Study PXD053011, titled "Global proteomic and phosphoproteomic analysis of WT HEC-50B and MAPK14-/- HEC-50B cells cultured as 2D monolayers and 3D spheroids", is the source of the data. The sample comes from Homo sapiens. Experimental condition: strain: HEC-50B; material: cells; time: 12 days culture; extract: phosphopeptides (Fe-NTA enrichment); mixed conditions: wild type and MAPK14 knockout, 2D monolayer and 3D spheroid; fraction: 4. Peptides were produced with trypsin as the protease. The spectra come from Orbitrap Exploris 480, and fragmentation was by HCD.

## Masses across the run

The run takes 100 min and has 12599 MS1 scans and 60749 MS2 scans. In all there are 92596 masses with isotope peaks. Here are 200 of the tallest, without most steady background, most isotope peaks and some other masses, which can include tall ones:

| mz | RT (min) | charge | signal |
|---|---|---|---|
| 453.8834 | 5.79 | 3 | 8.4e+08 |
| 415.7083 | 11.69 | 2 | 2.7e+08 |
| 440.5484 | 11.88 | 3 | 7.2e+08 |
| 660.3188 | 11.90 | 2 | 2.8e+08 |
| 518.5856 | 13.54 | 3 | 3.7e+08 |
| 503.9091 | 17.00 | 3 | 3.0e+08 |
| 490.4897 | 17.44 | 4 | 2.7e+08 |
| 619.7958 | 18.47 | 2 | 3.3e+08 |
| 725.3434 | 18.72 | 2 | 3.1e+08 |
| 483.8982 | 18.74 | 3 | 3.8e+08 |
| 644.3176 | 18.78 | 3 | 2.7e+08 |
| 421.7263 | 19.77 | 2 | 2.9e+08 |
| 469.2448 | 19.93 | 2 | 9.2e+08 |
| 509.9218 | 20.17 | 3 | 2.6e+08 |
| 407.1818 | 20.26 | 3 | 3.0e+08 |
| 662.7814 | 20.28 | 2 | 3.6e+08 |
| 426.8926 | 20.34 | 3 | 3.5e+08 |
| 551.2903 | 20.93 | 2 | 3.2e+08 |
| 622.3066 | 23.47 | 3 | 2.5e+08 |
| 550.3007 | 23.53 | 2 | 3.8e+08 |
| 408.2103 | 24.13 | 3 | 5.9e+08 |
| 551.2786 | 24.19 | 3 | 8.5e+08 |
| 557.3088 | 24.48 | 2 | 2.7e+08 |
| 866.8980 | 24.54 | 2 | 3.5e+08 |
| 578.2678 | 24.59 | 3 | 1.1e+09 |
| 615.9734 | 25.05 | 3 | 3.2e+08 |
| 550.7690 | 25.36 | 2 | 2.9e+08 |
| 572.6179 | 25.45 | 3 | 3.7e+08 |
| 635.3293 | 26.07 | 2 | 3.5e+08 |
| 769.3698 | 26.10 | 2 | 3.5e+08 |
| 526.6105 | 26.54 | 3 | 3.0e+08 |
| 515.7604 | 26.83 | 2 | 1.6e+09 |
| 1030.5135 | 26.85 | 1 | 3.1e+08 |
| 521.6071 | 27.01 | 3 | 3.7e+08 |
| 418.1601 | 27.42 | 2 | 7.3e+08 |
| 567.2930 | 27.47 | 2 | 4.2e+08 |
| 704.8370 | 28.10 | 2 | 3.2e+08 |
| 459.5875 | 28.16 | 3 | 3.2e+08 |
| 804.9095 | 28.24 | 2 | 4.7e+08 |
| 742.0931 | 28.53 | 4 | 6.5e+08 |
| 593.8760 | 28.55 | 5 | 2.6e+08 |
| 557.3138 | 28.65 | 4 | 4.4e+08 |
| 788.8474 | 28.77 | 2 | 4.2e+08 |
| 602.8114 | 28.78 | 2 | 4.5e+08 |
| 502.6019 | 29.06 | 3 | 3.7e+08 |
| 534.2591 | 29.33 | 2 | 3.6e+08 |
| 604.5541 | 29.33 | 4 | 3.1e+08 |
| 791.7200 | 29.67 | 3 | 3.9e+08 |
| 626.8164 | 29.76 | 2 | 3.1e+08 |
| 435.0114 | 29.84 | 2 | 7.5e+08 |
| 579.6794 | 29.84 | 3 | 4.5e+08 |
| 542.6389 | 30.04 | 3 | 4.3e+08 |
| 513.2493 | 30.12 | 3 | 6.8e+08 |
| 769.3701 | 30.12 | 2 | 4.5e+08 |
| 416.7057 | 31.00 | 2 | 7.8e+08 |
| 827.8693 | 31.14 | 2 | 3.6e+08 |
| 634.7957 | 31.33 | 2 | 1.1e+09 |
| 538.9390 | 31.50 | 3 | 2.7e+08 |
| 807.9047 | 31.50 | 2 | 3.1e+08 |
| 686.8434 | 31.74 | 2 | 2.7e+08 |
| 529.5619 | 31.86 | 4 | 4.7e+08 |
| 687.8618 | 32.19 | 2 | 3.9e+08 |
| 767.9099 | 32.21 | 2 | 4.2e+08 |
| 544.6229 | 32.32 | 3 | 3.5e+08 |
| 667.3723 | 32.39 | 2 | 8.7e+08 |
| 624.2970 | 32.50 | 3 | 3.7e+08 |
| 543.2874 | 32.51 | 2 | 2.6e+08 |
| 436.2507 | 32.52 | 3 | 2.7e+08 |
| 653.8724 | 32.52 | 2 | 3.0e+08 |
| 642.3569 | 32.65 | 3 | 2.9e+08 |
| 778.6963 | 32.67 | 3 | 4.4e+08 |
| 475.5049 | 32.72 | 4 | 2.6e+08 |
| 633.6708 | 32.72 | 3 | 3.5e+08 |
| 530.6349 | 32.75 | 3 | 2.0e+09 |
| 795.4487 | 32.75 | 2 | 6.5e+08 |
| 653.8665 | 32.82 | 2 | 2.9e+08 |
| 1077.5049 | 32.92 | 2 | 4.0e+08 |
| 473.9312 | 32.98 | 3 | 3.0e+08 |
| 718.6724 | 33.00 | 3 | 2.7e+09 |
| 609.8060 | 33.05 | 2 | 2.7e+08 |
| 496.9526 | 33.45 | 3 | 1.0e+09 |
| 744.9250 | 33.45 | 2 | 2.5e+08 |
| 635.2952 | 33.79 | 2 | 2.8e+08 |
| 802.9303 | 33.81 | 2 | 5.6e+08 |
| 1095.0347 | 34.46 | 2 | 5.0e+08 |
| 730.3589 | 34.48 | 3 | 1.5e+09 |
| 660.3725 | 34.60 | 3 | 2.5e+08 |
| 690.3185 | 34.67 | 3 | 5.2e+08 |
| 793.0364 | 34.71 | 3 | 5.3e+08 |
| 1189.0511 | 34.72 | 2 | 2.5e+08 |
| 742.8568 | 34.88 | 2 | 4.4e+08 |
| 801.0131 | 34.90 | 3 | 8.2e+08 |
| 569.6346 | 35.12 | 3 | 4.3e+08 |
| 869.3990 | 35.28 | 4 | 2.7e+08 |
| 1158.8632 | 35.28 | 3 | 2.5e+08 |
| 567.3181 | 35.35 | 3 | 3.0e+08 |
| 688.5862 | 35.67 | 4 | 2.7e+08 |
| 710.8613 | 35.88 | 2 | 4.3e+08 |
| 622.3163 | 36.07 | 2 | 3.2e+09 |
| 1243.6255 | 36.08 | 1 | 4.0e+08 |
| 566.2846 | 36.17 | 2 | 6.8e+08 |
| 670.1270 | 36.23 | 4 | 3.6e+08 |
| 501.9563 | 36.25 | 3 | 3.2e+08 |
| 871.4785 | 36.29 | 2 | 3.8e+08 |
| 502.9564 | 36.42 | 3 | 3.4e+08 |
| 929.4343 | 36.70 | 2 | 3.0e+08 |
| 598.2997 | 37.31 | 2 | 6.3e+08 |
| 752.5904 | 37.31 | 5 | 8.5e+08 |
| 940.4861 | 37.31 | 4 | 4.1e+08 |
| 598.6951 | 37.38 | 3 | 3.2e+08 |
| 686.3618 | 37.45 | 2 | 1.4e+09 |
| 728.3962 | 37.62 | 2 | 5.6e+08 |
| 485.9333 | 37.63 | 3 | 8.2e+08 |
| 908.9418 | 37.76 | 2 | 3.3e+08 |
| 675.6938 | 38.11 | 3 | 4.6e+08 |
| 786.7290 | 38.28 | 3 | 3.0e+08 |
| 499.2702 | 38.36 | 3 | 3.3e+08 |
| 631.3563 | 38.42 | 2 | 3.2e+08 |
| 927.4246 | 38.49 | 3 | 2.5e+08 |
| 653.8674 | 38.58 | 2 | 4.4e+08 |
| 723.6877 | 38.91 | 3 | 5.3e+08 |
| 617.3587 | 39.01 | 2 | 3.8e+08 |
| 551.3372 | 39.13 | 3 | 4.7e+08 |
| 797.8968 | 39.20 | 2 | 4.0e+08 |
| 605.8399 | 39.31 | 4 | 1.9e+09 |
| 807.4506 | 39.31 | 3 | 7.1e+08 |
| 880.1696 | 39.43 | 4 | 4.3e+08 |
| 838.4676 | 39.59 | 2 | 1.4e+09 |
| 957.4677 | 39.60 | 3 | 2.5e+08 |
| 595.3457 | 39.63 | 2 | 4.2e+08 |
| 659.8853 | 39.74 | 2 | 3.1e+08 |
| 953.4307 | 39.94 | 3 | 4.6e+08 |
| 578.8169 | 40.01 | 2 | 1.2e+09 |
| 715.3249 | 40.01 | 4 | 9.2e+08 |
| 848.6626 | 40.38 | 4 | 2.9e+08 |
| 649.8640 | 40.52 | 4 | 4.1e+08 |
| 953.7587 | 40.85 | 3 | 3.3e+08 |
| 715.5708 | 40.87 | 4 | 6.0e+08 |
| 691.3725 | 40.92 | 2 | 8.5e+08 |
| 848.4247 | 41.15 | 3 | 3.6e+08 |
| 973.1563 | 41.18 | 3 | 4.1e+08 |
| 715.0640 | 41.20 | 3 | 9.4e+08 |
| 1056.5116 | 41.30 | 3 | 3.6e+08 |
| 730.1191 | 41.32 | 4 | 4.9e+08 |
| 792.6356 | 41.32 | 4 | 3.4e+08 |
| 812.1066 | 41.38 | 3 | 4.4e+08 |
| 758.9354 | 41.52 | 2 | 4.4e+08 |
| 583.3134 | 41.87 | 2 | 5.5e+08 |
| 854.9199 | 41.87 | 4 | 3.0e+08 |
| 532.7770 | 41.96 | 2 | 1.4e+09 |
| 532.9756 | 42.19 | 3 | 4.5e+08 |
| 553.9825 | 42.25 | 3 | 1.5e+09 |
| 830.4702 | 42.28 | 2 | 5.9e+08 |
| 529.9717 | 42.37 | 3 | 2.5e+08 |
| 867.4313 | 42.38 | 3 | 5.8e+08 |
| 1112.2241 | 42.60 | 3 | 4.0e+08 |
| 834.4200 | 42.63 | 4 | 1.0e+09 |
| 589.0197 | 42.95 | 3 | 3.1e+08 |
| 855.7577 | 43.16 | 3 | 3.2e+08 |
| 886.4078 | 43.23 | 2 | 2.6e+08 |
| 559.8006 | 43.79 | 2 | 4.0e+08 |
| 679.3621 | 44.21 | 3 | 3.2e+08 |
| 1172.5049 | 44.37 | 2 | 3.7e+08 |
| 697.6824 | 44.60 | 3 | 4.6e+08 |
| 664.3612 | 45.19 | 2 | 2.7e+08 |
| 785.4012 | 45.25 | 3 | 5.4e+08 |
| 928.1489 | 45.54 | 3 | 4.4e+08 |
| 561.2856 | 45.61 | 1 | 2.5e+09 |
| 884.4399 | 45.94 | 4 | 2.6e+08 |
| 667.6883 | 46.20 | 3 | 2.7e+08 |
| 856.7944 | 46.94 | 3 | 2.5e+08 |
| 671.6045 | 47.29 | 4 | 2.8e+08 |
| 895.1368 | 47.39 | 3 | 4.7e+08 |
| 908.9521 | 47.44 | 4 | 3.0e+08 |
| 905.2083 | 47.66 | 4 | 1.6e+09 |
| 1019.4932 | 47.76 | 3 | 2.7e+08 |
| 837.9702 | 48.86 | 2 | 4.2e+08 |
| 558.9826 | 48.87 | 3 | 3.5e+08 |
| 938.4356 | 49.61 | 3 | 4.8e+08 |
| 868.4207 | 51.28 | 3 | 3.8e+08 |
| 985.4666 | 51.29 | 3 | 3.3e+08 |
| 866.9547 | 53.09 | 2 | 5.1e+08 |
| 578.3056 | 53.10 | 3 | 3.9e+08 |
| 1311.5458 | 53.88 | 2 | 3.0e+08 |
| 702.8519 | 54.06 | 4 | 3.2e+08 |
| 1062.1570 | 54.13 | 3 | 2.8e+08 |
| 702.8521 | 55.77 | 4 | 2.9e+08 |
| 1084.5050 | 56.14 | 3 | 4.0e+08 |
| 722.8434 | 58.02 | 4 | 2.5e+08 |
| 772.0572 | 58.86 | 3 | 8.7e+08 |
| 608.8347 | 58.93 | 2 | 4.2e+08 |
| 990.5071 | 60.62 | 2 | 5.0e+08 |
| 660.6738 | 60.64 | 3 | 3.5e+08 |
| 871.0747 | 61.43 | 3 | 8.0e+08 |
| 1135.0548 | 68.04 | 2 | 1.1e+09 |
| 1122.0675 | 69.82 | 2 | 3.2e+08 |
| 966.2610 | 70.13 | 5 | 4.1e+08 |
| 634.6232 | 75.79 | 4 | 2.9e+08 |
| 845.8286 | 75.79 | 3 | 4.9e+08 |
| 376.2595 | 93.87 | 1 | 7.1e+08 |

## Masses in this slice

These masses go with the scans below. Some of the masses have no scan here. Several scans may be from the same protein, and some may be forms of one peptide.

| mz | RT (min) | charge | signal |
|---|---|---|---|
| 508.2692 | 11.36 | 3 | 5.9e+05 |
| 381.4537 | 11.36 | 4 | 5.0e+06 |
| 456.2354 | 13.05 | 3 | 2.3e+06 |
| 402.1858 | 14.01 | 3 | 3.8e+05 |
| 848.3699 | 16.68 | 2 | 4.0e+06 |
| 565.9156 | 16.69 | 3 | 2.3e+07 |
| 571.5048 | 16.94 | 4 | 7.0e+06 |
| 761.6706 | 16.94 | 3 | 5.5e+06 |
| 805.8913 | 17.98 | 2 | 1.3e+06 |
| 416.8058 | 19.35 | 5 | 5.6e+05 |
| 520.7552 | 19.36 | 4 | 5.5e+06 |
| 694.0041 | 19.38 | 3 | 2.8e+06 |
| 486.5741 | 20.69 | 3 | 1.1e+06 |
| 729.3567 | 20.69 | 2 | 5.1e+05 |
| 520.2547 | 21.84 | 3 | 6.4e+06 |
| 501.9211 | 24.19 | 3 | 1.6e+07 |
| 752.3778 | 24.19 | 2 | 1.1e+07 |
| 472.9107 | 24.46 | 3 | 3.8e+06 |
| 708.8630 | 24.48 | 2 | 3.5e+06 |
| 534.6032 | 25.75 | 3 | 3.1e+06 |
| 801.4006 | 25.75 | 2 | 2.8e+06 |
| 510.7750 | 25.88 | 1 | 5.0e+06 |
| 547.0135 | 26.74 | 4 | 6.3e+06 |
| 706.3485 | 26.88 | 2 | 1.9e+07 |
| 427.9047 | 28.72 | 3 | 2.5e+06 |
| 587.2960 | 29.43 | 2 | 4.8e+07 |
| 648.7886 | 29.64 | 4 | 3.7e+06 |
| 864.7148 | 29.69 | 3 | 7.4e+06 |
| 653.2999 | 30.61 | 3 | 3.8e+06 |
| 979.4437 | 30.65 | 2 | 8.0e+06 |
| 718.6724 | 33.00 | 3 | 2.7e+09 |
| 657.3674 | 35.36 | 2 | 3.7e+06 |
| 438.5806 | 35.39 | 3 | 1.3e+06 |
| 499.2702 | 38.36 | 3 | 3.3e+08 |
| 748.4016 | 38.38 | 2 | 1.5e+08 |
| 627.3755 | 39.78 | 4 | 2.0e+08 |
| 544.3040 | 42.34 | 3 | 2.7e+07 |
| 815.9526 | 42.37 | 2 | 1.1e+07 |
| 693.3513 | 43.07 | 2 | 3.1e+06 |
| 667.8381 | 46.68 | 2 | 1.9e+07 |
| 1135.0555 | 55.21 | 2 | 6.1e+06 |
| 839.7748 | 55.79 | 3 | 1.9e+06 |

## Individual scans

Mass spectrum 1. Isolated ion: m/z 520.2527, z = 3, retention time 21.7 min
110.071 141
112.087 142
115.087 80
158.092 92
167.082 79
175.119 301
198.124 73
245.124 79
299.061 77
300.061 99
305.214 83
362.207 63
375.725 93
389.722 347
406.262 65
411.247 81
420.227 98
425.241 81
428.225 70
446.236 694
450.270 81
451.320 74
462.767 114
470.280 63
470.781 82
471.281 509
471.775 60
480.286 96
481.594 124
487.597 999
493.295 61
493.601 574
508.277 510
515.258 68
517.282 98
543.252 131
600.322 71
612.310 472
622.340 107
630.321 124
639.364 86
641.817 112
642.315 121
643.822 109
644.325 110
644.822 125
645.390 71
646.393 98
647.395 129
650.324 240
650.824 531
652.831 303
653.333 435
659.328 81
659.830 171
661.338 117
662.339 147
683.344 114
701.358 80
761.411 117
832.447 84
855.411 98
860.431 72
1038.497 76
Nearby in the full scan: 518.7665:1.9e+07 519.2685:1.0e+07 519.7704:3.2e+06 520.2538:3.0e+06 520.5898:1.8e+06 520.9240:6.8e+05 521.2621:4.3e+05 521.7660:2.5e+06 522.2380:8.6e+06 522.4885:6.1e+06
Identified fragments: [(175.12, "y1"), (446.24, "y4"), (406.26, "b1"), (493.30, "b2"), (622.34, "b3"), (389.72, "b4++"), (425.24, "b5++"), (158.09, "y1-NH3"), (245.12, "y2-NH3"), (428.23, "y4-H2O"), (515.26, "y5-H3PO4"), (612.31, "y6-H3PO4"), (683.34, "y7-H3PO4"), (420.23, "y8-H3PO4++"), (761.41, "b4-NH3"), (832.45, "b5-NH3"), (508.28, "b7-H3PO4++"), (600.32, "b9-H3PO4++"), (487.60, "p-H3PO4+++"), (112.09, "R-NH3 immonium"), (305.21, "tag ion")]
Match: (tmtpro)-TSERAPS(ph)PSSR [probable]

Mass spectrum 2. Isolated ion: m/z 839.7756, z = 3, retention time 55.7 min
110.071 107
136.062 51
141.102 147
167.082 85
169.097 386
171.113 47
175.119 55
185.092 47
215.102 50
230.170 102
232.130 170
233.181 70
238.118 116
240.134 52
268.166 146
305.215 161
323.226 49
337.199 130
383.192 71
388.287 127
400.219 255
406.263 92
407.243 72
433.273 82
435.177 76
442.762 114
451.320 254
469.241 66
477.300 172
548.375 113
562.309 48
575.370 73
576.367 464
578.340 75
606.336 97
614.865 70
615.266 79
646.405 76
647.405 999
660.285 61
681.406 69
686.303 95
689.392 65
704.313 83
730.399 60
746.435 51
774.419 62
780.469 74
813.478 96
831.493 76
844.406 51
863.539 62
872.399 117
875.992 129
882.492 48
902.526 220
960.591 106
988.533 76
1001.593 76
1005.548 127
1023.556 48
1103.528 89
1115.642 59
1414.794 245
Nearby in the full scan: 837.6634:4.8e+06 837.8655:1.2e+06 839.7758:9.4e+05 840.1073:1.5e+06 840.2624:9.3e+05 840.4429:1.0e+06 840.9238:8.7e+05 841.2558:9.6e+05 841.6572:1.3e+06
Identified fragments: [(232.13, "y2"), (400.22, "y4"), (1103.53, "y10"), (406.26, "b1"), (477.30, "b2"), (576.37, "b3"), (647.41, "b4"), (831.49, "b6"), (902.53, "b7"), (1001.59, "b8"), (1115.64, "b9"), (1414.79, "b12"), (215.10, "y2-NH3"), (383.19, "y4-NH3"), (1005.55, "y10-H3PO4"), (813.48, "b6-H2O"), (875.99, "b15-H3PO4++"), (548.38, "a3"), (141.10, "internal-AP-CO"), (167.08, "internal-PS-H2O"), (169.10, "internal-AP"), (171.11, "internal-AV"), (185.09, "internal-PS"), (240.13, "internal-APA"), (268.17, "internal-VAP"), (435.18, "internal-PRT(ph)"), (469.24, "internal-PSAVN"), (704.31, "internal-PRT(ph)PTA"), (305.22, "tag ion")]
Match: (tmtpro)-TAVAPSAVNLADPRT(ph)PTAPAVN [probable]

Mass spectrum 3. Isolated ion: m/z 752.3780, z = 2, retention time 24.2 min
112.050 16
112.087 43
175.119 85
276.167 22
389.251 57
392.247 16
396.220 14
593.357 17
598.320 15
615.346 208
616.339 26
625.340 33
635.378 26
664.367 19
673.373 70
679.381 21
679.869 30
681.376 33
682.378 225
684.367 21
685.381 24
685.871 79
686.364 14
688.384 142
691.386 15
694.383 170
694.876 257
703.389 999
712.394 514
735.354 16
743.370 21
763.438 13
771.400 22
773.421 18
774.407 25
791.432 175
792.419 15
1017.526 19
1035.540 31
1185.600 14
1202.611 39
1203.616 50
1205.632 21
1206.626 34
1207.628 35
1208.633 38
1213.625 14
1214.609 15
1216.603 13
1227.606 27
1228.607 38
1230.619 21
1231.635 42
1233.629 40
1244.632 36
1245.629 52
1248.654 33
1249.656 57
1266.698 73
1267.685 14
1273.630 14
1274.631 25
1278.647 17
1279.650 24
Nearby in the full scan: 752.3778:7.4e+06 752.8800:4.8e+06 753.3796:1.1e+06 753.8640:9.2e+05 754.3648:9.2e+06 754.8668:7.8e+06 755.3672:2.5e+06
Identified fragments: [(175.12, "y1"), (276.17, "y2"), (389.25, "y3"), (615.35, "y5"), (392.25, "b1"), (635.38, "b3"), (598.32, "y5-NH3"), (684.37, "y6-H3PO4"), (771.40, "y7-H3PO4"), (791.43, "b5-H3PO4"), (396.22, "b5-H3PO4++"), (1017.53, "b7-H3PO4"), (616.34, "b9-H3PO4++"), (703.39, "p-H3PO4++"), (743.37, "p-H2O++"), (112.09, "R-NH3 immonium")]
Match: (tmtpro)-SSRSS(ph)PELTR [probable]

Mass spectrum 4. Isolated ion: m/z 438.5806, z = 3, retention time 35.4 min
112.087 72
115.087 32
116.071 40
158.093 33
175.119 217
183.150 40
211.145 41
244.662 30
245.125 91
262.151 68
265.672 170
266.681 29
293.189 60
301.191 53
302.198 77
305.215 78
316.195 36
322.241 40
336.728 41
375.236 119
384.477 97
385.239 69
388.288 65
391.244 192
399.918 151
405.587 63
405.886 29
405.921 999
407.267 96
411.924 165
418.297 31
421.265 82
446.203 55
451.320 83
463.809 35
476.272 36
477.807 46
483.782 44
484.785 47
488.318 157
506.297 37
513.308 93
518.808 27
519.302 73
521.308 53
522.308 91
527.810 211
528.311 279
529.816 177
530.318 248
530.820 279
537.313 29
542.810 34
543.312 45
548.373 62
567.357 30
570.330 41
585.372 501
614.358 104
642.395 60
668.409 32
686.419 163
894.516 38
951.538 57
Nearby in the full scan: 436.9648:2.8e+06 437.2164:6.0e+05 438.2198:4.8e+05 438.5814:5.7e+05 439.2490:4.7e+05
Identified fragments: [(175.12, "y1"), (262.15, "y2"), (375.24, "y3"), (488.32, "y4"), (244.66, "y4++"), (585.37, "y5"), (293.19, "y5++"), (686.42, "y6"), (158.09, "y1-NH3"), (245.13, "y2-NH3"), (567.36, "y5-H2O"), (668.41, "y6-H2O"), (265.67, "b2-H3PO4++"), (316.20, "b3-H3PO4++"), (421.27, "b5-H3PO4++"), (477.81, "b6-H3PO4++"), (405.92, "p-H3PO4+++"), (183.15, "internal-PL-CO"), (211.15, "internal-PL"), (112.09, "R-NH3 immonium"), (305.22, "tag ion")]
Match: (tmtpro)-S(ph)RTPLISR [secure]

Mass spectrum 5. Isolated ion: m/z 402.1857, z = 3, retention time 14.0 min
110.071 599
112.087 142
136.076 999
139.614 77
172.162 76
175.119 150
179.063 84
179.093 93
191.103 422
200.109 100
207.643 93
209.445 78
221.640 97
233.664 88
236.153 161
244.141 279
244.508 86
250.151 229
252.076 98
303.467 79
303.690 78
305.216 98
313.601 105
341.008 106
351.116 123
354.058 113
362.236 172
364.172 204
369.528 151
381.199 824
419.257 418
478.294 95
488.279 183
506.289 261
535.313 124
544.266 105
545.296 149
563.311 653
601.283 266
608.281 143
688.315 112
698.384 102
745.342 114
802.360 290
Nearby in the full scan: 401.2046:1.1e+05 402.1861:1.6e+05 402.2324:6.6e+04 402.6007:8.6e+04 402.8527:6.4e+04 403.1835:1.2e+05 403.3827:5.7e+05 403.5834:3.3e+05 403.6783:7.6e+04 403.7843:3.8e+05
Identified fragments: [(175.12, "y1"), (362.24, "b1"), (419.26, "b2"), (506.29, "b3"), (563.31, "b4"), (244.14, "y2-H3PO4"), (381.20, "y3-H3PO4"), (191.10, "y3-H3PO4++"), (544.27, "y4-H3PO4"), (601.28, "y5-H3PO4"), (688.32, "y6-H3PO4"), (745.34, "y7-H3PO4"), (488.28, "b3-H2O"), (545.30, "b4-H2O"), (478.29, "a3"), (535.31, "a4"), (369.53, "p-H3PO4+++"), (110.07, "H immonium"), (112.09, "R-NH3 immonium"), (136.08, "Y immonium"), (305.22, "tag ion")]
Match: (tmtpro)-GGSGYHS(ph)R [secure]

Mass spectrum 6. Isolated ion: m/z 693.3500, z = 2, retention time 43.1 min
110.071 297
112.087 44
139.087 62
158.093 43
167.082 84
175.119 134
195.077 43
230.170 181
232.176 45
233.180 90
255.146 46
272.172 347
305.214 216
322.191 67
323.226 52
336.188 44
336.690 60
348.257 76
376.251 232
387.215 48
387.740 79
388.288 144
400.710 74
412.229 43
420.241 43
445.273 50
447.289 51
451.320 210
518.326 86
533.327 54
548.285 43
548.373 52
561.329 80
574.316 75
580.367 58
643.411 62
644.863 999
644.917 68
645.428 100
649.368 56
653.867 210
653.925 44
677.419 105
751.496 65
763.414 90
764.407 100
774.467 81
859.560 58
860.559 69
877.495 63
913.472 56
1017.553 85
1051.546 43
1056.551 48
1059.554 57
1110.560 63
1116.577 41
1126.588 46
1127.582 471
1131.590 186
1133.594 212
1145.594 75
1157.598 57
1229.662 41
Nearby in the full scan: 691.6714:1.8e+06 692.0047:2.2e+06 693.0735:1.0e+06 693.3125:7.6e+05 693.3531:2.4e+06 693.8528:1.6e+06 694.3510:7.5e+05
Identified fragments: [(175.12, "y1"), (272.17, "y2"), (376.25, "b1"), (447.29, "b2"), (518.33, "b3"), (649.37, "b4"), (763.41, "b5"), (158.09, "y1-NH3"), (255.15, "y2-NH3"), (412.23, "y4-H3PO4"), (348.26, "a1"), (112.09, "R-NH3 immonium"), (305.21, "tag ion")]
Match: (tmtpro)-AAAMNLAS(ph)PR [secure]

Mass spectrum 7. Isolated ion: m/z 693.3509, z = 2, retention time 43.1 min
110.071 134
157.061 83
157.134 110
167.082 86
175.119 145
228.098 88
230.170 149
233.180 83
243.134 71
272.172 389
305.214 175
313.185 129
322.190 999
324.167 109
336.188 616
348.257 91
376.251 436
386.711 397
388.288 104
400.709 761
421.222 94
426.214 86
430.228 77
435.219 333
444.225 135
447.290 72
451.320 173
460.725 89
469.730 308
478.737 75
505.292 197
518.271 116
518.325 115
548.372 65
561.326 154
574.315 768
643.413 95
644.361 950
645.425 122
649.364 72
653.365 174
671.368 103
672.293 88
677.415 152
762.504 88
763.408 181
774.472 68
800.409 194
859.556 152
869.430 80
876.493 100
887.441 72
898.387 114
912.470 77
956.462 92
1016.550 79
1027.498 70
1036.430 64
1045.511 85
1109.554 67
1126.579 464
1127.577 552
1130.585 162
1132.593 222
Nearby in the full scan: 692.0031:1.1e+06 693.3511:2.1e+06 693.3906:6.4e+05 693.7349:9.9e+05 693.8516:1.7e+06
The same precursor as scan 6 and at about the same time. Recurring here: scan 6's b1, b2, b3, b4, b5, y1 and y2.
Identified fragments: [(175.12, "y1"), (272.17, "y2"), (376.25, "b1"), (447.29, "b2"), (518.33, "b3"), (649.36, "b4"), (763.41, "b5"), (876.49, "b6"), (421.22, "y8-H3PO4++"), (912.47, "y9-H3PO4"), (1016.55, "b8-H3PO4"), (348.26, "a1"), (644.36, "p-H3PO4++"), (305.21, "tag ion")]
Match: (tmtpro)-AAAMNLAS(ph)PR [secure]

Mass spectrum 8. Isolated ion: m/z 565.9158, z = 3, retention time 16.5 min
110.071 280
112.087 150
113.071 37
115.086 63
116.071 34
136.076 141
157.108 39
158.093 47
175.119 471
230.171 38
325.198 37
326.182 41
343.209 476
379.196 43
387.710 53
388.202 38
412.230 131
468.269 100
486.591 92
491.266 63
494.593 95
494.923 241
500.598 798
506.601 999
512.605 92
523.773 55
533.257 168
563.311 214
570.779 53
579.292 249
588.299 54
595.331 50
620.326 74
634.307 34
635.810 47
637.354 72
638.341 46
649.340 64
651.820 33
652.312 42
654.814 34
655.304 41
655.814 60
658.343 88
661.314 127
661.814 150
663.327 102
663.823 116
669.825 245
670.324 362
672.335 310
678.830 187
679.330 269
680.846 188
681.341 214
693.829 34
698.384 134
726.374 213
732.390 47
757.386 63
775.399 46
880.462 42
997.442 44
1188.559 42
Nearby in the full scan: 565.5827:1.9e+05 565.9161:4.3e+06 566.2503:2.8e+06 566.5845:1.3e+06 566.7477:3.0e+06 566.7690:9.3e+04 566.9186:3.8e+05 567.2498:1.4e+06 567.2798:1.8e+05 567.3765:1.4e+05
Identified fragments: [(175.12, "y1"), (343.21, "y3"), (563.31, "b4"), (726.37, "b5"), (157.11, "y1-H2O"), (158.09, "y1-NH3"), (325.20, "y3-H2O"), (326.18, "y3-NH3"), (412.23, "y4-H3PO4"), (698.38, "a5"), (533.26, "p-H3PO4+++"), (110.07, "H immonium"), (112.09, "R-NH3 immonium"), (136.08, "Y immonium")]
Match: (tmtpro)-GGSGYHS(ph)RS(ph)PAR [probable]

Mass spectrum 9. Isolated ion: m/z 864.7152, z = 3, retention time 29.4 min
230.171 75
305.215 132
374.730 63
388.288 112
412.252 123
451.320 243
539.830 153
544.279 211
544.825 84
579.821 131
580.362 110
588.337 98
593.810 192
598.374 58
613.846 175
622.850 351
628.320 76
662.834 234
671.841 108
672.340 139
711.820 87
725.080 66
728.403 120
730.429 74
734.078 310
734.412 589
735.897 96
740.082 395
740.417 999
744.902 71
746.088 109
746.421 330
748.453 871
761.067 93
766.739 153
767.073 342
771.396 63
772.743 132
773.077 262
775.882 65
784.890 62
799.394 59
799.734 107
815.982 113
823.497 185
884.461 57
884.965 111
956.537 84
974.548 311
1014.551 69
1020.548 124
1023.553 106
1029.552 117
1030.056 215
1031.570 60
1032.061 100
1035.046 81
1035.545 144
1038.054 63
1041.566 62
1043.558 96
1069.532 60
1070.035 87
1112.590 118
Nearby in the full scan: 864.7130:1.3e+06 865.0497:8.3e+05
Identified fragments: [(451.32, "y1"), (580.36, "y2"), (748.45, "y4"), (374.73, "y4++"), (974.55, "y6"), (598.37, "b2"), (956.54, "y6-H2O"), (823.50, "b4-H3PO4"), (412.25, "b4-H3PO4++"), (544.28, "b6-H3PO4++"), (593.81, "b7-H3PO4++"), (305.22, "tag ion")]
Match: (tmtpro)-HRRS(ph)PS(ph)VS(ph)S(ph)PEPAEK(tmtpro) [secure]

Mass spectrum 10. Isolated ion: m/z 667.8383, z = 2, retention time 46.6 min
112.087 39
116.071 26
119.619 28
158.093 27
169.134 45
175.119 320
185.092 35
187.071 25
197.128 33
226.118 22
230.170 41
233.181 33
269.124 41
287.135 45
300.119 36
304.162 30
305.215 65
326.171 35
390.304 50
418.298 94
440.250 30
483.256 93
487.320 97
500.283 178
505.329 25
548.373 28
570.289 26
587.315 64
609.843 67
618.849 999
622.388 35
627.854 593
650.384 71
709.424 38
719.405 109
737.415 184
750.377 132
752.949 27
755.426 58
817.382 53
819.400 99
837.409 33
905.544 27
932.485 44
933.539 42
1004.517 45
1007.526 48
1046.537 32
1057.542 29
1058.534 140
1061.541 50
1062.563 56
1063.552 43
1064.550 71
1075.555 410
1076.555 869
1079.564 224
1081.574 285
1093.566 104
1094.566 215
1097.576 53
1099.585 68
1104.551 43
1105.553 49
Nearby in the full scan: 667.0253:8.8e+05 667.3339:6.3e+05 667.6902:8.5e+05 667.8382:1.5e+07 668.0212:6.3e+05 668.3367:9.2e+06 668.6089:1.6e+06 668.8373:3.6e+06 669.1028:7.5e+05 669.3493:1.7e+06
Identified fragments: [(175.12, "y1"), (304.16, "y2"), (500.28, "y4"), (587.32, "y5"), (750.38, "y6"), (418.30, "b1"), (158.09, "y1-NH3"), (287.14, "y2-NH3"), (483.26, "y4-NH3"), (570.29, "y5-NH3"), (819.40, "y7-H3PO4"), (487.32, "b2-H3PO4"), (650.38, "b3-H3PO4"), (737.42, "b4-H3PO4"), (817.38, "b4-H2O"), (933.54, "b6-H3PO4"), (390.30, "a1"), (618.85, "p-H3PO4++"), (326.17, "internal-PVE"), (112.09, "R-NH3 immonium"), (305.22, "tag ion")]
Match: (tmtpro)-LS(ph)YSPVER [secure]

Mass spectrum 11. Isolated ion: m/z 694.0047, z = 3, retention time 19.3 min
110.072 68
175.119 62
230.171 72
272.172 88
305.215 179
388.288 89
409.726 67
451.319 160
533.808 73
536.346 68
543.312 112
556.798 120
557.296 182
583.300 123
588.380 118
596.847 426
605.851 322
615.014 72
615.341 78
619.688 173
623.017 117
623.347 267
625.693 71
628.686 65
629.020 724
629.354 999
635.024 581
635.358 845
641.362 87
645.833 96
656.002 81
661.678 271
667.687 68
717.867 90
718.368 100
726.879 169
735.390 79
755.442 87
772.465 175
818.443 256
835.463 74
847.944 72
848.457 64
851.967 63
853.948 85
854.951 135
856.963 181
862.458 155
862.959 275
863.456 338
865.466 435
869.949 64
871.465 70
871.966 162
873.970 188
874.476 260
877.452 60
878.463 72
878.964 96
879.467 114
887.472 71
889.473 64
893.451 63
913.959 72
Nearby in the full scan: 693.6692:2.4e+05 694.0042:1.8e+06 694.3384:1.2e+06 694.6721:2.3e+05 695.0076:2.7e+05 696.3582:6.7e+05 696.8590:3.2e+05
Identified fragments: [(451.32, "y1"), (588.38, "y2"), (772.47, "y4"), (818.44, "b5"), (409.73, "b5++"), (755.44, "y4-NH3"), (887.47, "b6-H3PO4"), (110.07, "H immonium"), (305.22, "tag ion")]
Match: (tmtpro)-GQRGDS(ph)RS(ph)PSHK(tmtpro) [probable]

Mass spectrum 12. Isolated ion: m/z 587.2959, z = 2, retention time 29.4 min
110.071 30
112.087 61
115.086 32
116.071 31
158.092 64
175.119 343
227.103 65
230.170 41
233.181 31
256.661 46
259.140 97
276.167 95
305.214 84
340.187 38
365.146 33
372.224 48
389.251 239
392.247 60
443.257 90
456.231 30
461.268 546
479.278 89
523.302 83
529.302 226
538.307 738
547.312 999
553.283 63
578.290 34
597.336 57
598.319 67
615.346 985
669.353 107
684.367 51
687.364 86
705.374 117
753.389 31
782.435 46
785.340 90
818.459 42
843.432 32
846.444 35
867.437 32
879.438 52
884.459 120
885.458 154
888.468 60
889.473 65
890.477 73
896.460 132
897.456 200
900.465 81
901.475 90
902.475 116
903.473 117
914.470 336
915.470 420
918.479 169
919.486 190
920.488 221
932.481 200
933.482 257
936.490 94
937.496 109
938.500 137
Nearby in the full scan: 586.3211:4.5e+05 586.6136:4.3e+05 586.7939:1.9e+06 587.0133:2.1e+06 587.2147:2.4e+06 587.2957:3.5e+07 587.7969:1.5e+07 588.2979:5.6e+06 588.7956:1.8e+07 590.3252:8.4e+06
Against scan 3, this peptide measures about 330.16 Da lighter. The peaks in common include scan 3's b1, y1, y2, y3 and y5.
Identified fragments: [(175.12, "y1"), (276.17, "y2"), (389.25, "y3"), (615.35, "y5"), (392.25, "b1"), (785.34, "b4"), (158.09, "y1-NH3"), (259.14, "y2-NH3"), (372.22, "y3-NH3"), (597.34, "y5-H2O"), (598.32, "y5-NH3"), (684.37, "y6-H3PO4"), (461.27, "b2-H3PO4"), (687.36, "b4-H3PO4"), (538.31, "p-H3PO4++"), (578.29, "p-H2O++"), (340.19, "internal-PEL"), (112.09, "R-NH3 immonium"), (305.21, "tag ion")]
Match: (tmtpro)-SS(ph)PELTR [secure]

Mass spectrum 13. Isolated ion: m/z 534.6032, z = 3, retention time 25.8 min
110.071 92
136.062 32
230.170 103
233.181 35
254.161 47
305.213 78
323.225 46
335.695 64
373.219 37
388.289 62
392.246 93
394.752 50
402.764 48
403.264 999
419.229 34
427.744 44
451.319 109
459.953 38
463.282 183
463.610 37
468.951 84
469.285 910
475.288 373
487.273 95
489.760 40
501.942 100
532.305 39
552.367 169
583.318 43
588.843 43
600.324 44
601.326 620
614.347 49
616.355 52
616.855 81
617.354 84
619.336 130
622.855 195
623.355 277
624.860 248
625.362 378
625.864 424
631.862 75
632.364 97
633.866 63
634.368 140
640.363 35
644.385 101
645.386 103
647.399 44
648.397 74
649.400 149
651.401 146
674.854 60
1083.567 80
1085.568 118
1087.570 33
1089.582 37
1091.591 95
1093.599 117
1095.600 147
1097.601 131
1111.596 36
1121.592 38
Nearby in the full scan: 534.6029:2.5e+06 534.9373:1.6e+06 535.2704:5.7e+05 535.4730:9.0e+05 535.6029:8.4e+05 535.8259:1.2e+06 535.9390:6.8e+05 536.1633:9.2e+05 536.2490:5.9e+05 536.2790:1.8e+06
Identified fragments: [(451.32, "y1"), (552.37, "y2"), (403.26, "y4++"), (392.25, "b1"), (463.28, "b2"), (394.75, "y4-NH3++"), (532.31, "b3-H3PO4"), (501.94, "p-H3PO4+++"), (305.21, "tag ion")]
Match: (tmtpro)-SAS(ph)S(ph)PRTK(tmtpro) [secure]

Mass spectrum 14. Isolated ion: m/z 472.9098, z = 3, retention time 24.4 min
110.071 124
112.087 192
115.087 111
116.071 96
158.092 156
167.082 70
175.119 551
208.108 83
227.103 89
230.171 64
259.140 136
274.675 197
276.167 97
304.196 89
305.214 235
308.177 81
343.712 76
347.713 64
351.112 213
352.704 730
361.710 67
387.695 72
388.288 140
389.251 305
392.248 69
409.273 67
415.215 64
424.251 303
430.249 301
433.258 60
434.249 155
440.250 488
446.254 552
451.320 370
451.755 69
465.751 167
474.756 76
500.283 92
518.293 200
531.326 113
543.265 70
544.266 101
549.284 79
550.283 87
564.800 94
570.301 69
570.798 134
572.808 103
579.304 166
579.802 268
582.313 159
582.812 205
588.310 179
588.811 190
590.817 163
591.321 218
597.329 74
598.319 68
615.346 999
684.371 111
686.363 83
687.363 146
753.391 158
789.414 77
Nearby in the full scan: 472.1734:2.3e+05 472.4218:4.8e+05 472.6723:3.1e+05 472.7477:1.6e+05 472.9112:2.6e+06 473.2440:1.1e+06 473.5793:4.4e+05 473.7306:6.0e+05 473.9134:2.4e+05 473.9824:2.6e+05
Against scan 3, the neutral mass is about 87.03 Da lighter. Shared peaks include that scan's b1, y1, y2, y3 and y5.
Identified fragments: [(175.12, "y1"), (276.17, "y2"), (389.25, "y3"), (518.29, "y4"), (615.35, "y5"), (308.18, "y5++"), (392.25, "b1"), (274.68, "b2++"), (158.09, "y1-NH3"), (259.14, "y2-NH3"), (500.28, "y4-H2O"), (598.32, "y5-NH3"), (684.37, "y6-H3PO4"), (531.33, "b2-NH3"), (352.70, "b4-H3PO4++"), (465.75, "b6-H3PO4++"), (440.25, "p-H3PO4+++"), (227.10, "internal-PE"), (112.09, "R-NH3 immonium"), (305.21, "tag ion")]
Match: (tmtpro)-SRSS(ph)PELTR [probable]

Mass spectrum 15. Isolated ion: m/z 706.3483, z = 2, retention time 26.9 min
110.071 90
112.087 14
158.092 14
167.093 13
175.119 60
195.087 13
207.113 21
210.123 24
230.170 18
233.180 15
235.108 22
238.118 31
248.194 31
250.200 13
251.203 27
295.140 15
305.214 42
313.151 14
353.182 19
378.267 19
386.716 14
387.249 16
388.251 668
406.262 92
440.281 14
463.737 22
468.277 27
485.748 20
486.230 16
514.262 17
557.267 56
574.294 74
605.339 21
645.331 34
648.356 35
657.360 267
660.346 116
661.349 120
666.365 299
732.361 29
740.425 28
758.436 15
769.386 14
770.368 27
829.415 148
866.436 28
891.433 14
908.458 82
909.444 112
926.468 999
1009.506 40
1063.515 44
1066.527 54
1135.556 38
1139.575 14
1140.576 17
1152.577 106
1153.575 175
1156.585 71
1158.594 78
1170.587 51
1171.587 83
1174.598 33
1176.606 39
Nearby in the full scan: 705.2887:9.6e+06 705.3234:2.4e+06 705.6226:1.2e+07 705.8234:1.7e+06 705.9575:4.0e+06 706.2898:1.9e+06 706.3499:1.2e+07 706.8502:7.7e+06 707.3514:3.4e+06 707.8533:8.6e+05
Identified fragments: [(175.12, "y1"), (574.29, "y5"), (645.33, "y6"), (732.36, "y7"), (829.42, "y8"), (926.47, "y9"), (463.74, "y9++"), (486.23, "b1"), (158.09, "y1-NH3"), (557.27, "y5-NH3"), (908.46, "y9-H2O"), (909.44, "y9-NH3"), (740.43, "b5-H3PO4"), (657.36, "p-H3PO4++"), (295.14, "internal-PSQ-H2O"), (313.15, "internal-PSQ"), (353.18, "internal-PPSA"), (112.09, "R-NH3 immonium"), (305.21, "tag ion")]
Match: (tmtpro)-T(ph)PPSAPSQSR [secure]

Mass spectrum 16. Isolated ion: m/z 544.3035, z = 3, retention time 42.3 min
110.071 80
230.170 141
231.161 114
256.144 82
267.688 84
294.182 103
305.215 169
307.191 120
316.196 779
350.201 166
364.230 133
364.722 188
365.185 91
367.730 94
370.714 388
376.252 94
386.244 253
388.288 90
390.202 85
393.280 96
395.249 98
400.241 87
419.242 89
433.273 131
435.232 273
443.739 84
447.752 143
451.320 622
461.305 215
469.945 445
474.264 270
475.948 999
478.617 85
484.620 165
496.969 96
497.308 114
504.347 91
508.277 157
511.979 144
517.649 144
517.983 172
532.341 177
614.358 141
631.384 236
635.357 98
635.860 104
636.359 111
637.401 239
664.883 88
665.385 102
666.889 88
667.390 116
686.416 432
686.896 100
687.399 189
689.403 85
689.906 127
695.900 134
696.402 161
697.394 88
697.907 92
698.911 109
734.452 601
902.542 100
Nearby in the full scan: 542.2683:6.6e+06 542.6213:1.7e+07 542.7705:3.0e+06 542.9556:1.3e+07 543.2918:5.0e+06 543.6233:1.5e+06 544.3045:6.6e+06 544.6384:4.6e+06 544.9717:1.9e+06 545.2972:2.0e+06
Identified fragments: [(451.32, "y1"), (637.40, "y2"), (734.45, "y3"), (367.73, "y3++"), (902.54, "y5"), (231.16, "b1++"), (365.19, "b3++"), (631.38, "b3-H3PO4"), (316.20, "b3-H3PO4++"), (364.72, "b4-H3PO4++"), (400.24, "b5-H3PO4++"), (305.22, "tag ion")]
Match: (tmtpro)-RTS(ph)PAPWK(tmtpro) [probable] or (tmtpro)-RT(ph)SPAPWK(tmtpro) [outside chance]

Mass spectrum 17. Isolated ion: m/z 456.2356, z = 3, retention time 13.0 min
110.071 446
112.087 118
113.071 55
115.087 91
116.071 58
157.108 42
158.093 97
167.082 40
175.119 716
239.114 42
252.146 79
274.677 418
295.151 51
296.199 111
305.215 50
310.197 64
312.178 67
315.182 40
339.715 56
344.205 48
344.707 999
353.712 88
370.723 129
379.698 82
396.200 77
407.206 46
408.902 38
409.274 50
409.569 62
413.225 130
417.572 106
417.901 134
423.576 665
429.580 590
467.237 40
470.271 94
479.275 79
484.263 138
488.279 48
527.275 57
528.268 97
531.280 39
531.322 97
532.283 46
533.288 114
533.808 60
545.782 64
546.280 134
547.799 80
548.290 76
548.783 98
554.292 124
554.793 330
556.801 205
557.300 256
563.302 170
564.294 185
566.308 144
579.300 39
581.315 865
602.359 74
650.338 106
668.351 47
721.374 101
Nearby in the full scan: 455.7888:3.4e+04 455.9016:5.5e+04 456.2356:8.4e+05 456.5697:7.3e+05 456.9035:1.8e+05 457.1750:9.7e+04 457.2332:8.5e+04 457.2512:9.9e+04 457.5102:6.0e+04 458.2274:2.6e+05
Identified fragments: [(175.12, "y1"), (312.18, "y2"), (413.23, "y3"), (484.26, "y4"), (581.32, "y5"), (274.68, "b2++"), (310.20, "b3++"), (528.27, "b7++"), (157.11, "y1-H2O"), (158.09, "y1-NH3"), (295.15, "y2-NH3"), (396.20, "y3-NH3"), (467.24, "y4-NH3"), (563.30, "y5-H2O"), (564.29, "y5-NH3"), (650.34, "y6-H3PO4"), (721.37, "y7-H3PO4"), (531.32, "b2-NH3"), (602.36, "b3-NH3"), (344.71, "b4-H3PO4++"), (479.28, "b7-H3PO4++"), (423.58, "p-H3PO4+++"), (239.11, "internal-TH"), (407.21, "internal-PATH"), (110.07, "H immonium"), (112.09, "R-NH3 immonium"), (305.22, "tag ion")]
Match: (tmtpro)-SRAS(ph)PATHR [secure]

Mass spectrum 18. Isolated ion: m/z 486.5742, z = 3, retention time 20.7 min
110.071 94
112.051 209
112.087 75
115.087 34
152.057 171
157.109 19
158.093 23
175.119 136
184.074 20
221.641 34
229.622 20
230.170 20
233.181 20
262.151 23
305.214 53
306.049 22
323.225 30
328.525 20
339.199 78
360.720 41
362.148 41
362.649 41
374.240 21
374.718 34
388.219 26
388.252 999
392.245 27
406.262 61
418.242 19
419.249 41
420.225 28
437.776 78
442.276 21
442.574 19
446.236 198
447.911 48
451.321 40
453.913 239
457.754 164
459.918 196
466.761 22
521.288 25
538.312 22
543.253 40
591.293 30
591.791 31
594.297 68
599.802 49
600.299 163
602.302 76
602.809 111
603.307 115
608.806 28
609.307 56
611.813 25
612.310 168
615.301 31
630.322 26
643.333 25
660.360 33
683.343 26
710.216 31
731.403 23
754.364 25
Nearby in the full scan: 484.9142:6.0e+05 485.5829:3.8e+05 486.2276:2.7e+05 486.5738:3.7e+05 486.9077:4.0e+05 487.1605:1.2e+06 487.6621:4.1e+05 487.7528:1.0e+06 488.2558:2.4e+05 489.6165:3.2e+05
Relative to scan 1, this peptide measures about 101.04 Da lighter. Recurring here: scan 1's y1 and y4. Shifted by that mass, divided by the ion's charge: that scan's b4++ to 339.20 (b3++ here), b5++ to 374.72 (b4++ here).
Identified fragments: [(175.12, "y1"), (262.15, "y2"), (446.24, "y4"), (392.25, "b1"), (521.29, "b2"), (339.20, "b3++"), (374.72, "b4++"), (157.11, "y1-H2O"), (158.09, "y1-NH3"), (612.31, "y6-H3PO4"), (683.34, "y7-H3PO4"), (420.23, "y8-H3PO4++"), (660.36, "b3-NH3"), (731.40, "b4-NH3"), (457.75, "b6-H3PO4++"), (453.91, "p-H3PO4+++"), (112.09, "R-NH3 immonium"), (305.21, "tag ion")]
Match: (tmtpro)-SERAPS(ph)PSSR [secure]

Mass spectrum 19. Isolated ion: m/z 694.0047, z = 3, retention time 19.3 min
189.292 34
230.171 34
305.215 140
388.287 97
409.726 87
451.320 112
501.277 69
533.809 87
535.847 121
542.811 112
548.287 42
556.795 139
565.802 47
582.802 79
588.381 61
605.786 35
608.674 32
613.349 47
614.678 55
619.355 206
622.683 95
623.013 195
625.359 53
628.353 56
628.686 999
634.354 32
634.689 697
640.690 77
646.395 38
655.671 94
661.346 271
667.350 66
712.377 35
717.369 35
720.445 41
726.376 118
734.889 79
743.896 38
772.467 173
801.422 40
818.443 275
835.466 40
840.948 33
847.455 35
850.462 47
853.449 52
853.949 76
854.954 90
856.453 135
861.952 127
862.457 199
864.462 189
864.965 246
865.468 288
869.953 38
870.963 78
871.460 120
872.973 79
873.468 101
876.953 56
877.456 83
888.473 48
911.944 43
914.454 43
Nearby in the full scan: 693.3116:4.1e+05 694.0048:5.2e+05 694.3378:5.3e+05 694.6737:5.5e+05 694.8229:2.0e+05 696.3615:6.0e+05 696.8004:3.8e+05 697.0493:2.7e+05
The same precursor as scan 11 and at about the same time. The peaks in common include scan 11's b5, b5++, y1, y2 and y4.
Identified fragments: [(451.32, "y1"), (588.38, "y2"), (772.47, "y4"), (548.29, "y6++"), (646.40, "b3"), (818.44, "b5"), (409.73, "b5++"), (582.80, "y7-H3PO4++"), (801.42, "b5-NH3"), (605.79, "b8-H3PO4++"), (661.35, "p-H3PO4+++"), (305.22, "tag ion")]
Match: (tmtpro)-GQRGDS(ph)RS(ph)PSHK(tmtpro) [probable]

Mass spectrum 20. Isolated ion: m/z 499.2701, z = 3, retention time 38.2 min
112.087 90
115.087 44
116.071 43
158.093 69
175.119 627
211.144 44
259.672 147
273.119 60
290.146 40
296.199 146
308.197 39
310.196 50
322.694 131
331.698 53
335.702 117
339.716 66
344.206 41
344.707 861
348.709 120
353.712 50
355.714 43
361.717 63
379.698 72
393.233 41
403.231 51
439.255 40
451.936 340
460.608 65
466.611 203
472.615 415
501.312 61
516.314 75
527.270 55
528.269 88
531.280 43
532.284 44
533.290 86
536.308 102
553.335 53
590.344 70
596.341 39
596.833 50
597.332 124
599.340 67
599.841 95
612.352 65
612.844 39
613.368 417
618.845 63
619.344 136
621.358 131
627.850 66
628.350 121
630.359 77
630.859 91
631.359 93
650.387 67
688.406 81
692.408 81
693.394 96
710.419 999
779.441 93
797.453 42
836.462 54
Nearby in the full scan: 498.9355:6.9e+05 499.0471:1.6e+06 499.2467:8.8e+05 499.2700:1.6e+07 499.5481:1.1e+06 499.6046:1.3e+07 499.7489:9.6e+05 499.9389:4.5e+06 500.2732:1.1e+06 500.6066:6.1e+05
Identified fragments: [(175.12, "y1"), (290.15, "y2"), (403.23, "y3"), (516.31, "y4"), (613.37, "y5"), (710.42, "y6"), (355.71, "y6++"), (259.67, "b2++"), (310.20, "b3++"), (158.09, "y1-NH3"), (273.12, "y2-NH3"), (596.34, "y5-NH3"), (692.41, "y6-H2O"), (693.39, "y6-NH3"), (779.44, "y7-H3PO4"), (501.31, "b2-NH3"), (688.41, "b4-H3PO4"), (344.71, "b4-H3PO4++"), (393.23, "b5-H3PO4++"), (612.35, "b9-H3PO4++"), (466.61, "p-H3PO4+++"), (211.14, "internal-PL"), (308.20, "internal-PPL"), (439.26, "internal-PLLD"), (536.31, "internal-PPLLD"), (112.09, "R-NH3 immonium")]
Match: (tmtpro)-GRTS(ph)PPLLDR [secure]

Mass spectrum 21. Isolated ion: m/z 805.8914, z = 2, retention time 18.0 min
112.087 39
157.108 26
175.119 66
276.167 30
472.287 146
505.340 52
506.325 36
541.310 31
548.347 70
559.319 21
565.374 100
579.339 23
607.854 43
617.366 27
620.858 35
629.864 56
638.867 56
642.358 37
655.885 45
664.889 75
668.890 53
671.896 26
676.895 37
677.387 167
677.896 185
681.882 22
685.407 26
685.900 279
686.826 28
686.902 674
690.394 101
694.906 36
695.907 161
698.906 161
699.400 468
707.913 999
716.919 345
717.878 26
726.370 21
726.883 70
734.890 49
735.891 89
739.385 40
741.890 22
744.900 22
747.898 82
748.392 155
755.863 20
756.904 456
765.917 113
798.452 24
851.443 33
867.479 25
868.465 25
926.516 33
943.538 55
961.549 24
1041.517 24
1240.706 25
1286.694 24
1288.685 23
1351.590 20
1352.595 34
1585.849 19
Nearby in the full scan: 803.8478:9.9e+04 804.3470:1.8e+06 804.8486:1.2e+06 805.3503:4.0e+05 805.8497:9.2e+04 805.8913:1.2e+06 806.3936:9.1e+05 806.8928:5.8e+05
Identified fragments: [(175.12, "y1"), (276.17, "y2"), (472.29, "y4"), (548.35, "b2"), (157.11, "y1-H2O"), (541.31, "y5-H3PO4"), (642.36, "y6-H3PO4"), (798.45, "y7-H3PO4"), (617.37, "b3-H3PO4"), (1041.52, "b6-H3PO4"), (756.90, "p-H3PO4++"), (112.09, "R-NH3 immonium")]
Match: (tmtpro)-SRS(ph)RTS(ph)PVTR [uncertain] or (tmtpro)-SRS(ph)RT(ph)SPVTR [outside chance]

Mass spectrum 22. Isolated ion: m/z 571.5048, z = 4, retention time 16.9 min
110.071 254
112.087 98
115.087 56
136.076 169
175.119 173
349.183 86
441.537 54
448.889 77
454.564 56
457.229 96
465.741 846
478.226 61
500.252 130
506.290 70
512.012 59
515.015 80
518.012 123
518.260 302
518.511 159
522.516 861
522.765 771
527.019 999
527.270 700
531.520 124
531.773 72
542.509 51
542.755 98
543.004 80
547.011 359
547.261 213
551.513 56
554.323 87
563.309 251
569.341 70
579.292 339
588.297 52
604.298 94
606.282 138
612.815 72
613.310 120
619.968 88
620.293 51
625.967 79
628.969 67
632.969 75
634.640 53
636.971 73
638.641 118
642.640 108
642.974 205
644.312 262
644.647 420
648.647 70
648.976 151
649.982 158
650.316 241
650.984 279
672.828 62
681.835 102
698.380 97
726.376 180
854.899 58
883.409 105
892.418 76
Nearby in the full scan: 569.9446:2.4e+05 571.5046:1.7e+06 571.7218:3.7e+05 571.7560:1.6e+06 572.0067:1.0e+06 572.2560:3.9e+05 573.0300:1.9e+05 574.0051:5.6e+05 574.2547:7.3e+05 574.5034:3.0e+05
Relative to scan 8, the neutral mass is about 587.26 Da heavier. Shared peaks include scan 8's b4, b5 and y1.
Identified fragments: [(175.12, "y1"), (349.18, "y3"), (478.23, "y4"), (606.28, "y5"), (465.74, "y8++"), (506.29, "b3"), (563.31, "b4"), (726.38, "b5"), (457.23, "y8-NH3++"), (500.25, "y9-H3PO4++"), (698.38, "a5"), (547.01, "p-H3PO4++++"), (110.07, "H immonium"), (112.09, "R-NH3 immonium"), (136.08, "Y immonium"), (547.26, "p-H3PO4++++ iso1")]
Match: (tmtpro)-GGSGYHS(ph)RS(ph)PARQESSR [secure]

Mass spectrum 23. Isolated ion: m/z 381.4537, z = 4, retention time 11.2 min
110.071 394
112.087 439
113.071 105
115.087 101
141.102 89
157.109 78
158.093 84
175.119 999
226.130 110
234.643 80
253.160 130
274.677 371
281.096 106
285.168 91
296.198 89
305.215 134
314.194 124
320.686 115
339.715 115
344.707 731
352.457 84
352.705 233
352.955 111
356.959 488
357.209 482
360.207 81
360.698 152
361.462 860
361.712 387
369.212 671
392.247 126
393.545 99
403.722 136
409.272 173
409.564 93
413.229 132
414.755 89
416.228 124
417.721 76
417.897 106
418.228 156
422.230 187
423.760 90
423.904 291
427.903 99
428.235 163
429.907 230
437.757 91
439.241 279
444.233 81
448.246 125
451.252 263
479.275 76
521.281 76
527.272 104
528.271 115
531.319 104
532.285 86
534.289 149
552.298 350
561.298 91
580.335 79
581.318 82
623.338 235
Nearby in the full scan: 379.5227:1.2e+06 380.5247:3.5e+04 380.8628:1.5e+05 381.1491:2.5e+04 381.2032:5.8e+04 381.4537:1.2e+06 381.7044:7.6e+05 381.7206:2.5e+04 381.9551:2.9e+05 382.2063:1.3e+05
Identified fragments: [(175.12, "y1"), (234.64, "y3++"), (285.17, "y4++"), (320.69, "y5++"), (369.21, "y6++"), (392.25, "b1"), (274.68, "b2++"), (157.11, "y1-H2O"), (158.09, "y1-NH3"), (314.19, "y2-NH3"), (451.25, "y3-NH3"), (226.13, "y3-NH3++"), (552.30, "y4-NH3"), (623.34, "y5-NH3"), (360.21, "y6-H2O++"), (360.70, "y6-NH3++"), (403.72, "y7-H3PO4++"), (439.24, "y8-H3PO4++"), (531.32, "b2-NH3"), (344.71, "b4-H3PO4++"), (479.28, "b7-H3PO4++"), (356.96, "p-H3PO4++++"), (110.07, "H immonium"), (112.09, "R-NH3 immonium"), (305.22, "tag ion"), (357.21, "p-H3PO4++++ iso1")]
Match: (tmtpro)-SRAS(ph)PATHRR [secure]

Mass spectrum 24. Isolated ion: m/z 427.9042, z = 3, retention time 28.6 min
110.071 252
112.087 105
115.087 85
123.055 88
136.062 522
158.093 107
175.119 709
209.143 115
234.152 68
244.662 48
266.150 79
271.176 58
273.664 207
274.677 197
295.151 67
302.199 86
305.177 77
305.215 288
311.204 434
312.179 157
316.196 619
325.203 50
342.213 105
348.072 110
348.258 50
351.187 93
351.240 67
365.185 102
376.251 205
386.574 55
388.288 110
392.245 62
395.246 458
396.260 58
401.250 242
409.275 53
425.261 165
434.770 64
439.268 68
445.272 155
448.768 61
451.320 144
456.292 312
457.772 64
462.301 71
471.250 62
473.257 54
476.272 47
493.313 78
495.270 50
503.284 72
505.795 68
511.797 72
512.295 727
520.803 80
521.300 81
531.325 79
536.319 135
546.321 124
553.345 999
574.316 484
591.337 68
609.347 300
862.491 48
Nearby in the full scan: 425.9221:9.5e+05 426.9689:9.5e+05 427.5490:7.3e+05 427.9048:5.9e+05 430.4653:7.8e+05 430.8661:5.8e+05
Identified fragments: [(175.12, "y1"), (456.29, "y4"), (553.35, "y5"), (392.25, "b1"), (274.68, "b2++"), (365.19, "b3++"), (158.09, "y1-NH3"), (271.18, "y2-NH3"), (342.21, "y3-NH3"), (439.27, "y4-NH3"), (536.32, "y5-NH3"), (531.33, "b2-NH3"), (316.20, "b3-H3PO4++"), (448.77, "b6-H3PO4++"), (395.25, "p-H3PO4+++"), (266.15, "internal-PPA"), (112.09, "R-NH3 immonium"), (305.22, "tag ion")]
Match: (tmtpro)-SRT(ph)PPAIR [secure]

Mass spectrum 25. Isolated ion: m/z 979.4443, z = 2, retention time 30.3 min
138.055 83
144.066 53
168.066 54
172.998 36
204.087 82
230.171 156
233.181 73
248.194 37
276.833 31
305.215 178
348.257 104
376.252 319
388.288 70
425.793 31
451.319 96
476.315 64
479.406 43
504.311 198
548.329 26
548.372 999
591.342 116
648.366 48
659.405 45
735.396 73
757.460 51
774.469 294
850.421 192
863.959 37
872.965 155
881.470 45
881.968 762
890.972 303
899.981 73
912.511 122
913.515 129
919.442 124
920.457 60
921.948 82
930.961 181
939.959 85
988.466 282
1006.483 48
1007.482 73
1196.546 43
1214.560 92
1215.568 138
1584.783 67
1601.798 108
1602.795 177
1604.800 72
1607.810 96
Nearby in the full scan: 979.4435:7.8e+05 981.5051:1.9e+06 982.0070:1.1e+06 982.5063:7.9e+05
Identified fragments: [(451.32, "y1"), (548.37, "y2"), (774.47, "y4"), (376.25, "b1"), (504.31, "b2"), (591.34, "b3"), (648.37, "b4"), (735.40, "b5"), (850.42, "b6"), (659.41, "y3-H2O"), (919.44, "b7-H3PO4"), (348.26, "a1"), (476.32, "a2"), (305.22, "tag ion")]
Match: (tmtpro)-AQSGSDS(ph)S(ph)PEPK(tmtpro) [secure]

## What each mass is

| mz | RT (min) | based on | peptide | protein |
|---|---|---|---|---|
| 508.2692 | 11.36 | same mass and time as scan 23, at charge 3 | (tmtpro)-SRAS(ph)PATHRR | SRRM2 |
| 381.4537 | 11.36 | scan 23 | (tmtpro)-SRAS(ph)PATHRR | SRRM2 |
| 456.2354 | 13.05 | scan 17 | (tmtpro)-SRAS(ph)PATHR | SRRM2 |
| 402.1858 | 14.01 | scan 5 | (tmtpro)-GGSGYHS(ph)R | SRRM2 |
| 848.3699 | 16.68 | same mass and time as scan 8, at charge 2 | (tmtpro)-GGSGYHS(ph)RS(ph)PAR | SRRM2 |
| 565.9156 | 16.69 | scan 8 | (tmtpro)-GGSGYHS(ph)RS(ph)PAR | SRRM2 |
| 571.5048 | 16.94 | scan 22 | (tmtpro)-GGSGYHS(ph)RS(ph)PARQESSR | SRRM2 |
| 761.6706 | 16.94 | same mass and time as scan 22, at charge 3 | (tmtpro)-GGSGYHS(ph)RS(ph)PARQESSR | SRRM2 |
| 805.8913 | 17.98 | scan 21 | (tmtpro)-SRS(ph)RTS(ph)PVTR (only a guess) | SRRM2, if the peptide is right |
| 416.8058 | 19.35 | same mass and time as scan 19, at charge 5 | (tmtpro)-GQRGDS(ph)RS(ph)PSHK(tmtpro) | SRRM2 |
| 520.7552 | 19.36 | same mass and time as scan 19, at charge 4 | (tmtpro)-GQRGDS(ph)RS(ph)PSHK(tmtpro) | SRRM2 |
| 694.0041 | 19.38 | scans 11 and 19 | (tmtpro)-GQRGDS(ph)RS(ph)PSHK(tmtpro) | SRRM2 |
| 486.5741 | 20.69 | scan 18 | (tmtpro)-SERAPS(ph)PSSR | SRRM2 |
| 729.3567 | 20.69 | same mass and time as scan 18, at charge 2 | (tmtpro)-SERAPS(ph)PSSR | SRRM2 |
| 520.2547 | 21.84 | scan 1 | (tmtpro)-TSERAPS(ph)PSSR | SRRM2 |
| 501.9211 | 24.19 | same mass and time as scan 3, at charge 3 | (tmtpro)-SSRSS(ph)PELTR | SRRM2 |
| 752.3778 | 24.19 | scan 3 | (tmtpro)-SSRSS(ph)PELTR | SRRM2 |
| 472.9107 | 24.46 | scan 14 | (tmtpro)-SRSS(ph)PELTR | SRRM2 |
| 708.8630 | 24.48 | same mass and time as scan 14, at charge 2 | (tmtpro)-SRSS(ph)PELTR | SRRM2 |
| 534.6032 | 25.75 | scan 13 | (tmtpro)-SAS(ph)S(ph)PRTK(tmtpro) | SRRM2 |
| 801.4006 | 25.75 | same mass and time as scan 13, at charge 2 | (tmtpro)-SAS(ph)S(ph)PRTK(tmtpro) | SRRM2 |
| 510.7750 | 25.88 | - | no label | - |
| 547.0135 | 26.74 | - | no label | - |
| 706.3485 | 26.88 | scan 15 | (tmtpro)-T(ph)PPSAPSQSR | SRRM2 |
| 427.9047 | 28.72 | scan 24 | (tmtpro)-SRT(ph)PPAIR | SRRM2 |
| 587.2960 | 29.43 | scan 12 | (tmtpro)-SS(ph)PELTR | SRRM2 |
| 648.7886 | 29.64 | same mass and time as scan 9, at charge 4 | (tmtpro)-HRRS(ph)PS(ph)VS(ph)S(ph)PEPAEK(tmtpro) | SRRM2 |
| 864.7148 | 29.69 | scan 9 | (tmtpro)-HRRS(ph)PS(ph)VS(ph)S(ph)PEPAEK(tmtpro) | SRRM2 |
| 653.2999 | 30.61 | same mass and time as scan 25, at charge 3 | (tmtpro)-AQSGSDS(ph)S(ph)PEPK(tmtpro) | SRRM2 |
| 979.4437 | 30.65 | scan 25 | (tmtpro)-AQSGSDS(ph)S(ph)PEPK(tmtpro) | SRRM2 |
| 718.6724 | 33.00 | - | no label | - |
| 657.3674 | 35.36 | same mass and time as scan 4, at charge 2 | (tmtpro)-S(ph)RTPLISR | SRRM2 |
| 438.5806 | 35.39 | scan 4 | (tmtpro)-S(ph)RTPLISR | SRRM2 |
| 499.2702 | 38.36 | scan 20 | (tmtpro)-GRTS(ph)PPLLDR | SRRM2 |
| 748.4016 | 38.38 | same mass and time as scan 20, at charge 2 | (tmtpro)-GRTS(ph)PPLLDR | SRRM2 |
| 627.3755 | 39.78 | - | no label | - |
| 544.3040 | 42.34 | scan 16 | (tmtpro)-RTS(ph)PAPWK(tmtpro) (site uncertain) | SRRM2 |
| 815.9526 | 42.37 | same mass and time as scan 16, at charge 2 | (tmtpro)-RTS(ph)PAPWK(tmtpro) (site uncertain) | SRRM2 |
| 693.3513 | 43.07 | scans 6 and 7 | (tmtpro)-AAAMNLAS(ph)PR | SRRM2 |
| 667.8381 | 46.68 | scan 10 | (tmtpro)-LS(ph)YSPVER | SRRM2 |
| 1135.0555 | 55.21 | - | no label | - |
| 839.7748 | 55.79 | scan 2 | (tmtpro)-TAVAPSAVNLADPRT(ph)PTAPAVN | SRRM2 |

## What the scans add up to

- Scans 1, 2, 3, 4, 5, 6, 7, 8, 9, 10, 11, 12, 13, 14, 15, 16, 17, 18, 19, 20, 22, 23, 24 and 25: 22 peptides of Serine/arginine repetitive matrix protein 2 (SRRM2, Q9UQ35). These scans cover residues 1614-1625, 1690-1699, 1724-1738, 1747-1754, 1816-1832, 1855-1862, 1866-1875, 1878-1885, 2020-2027, 2265-2296, 2395-2404, 2409-2418, 2420-2430, 2691-2698 and 2722-2733 of its 2752 residues. Scan 21 may belong here too.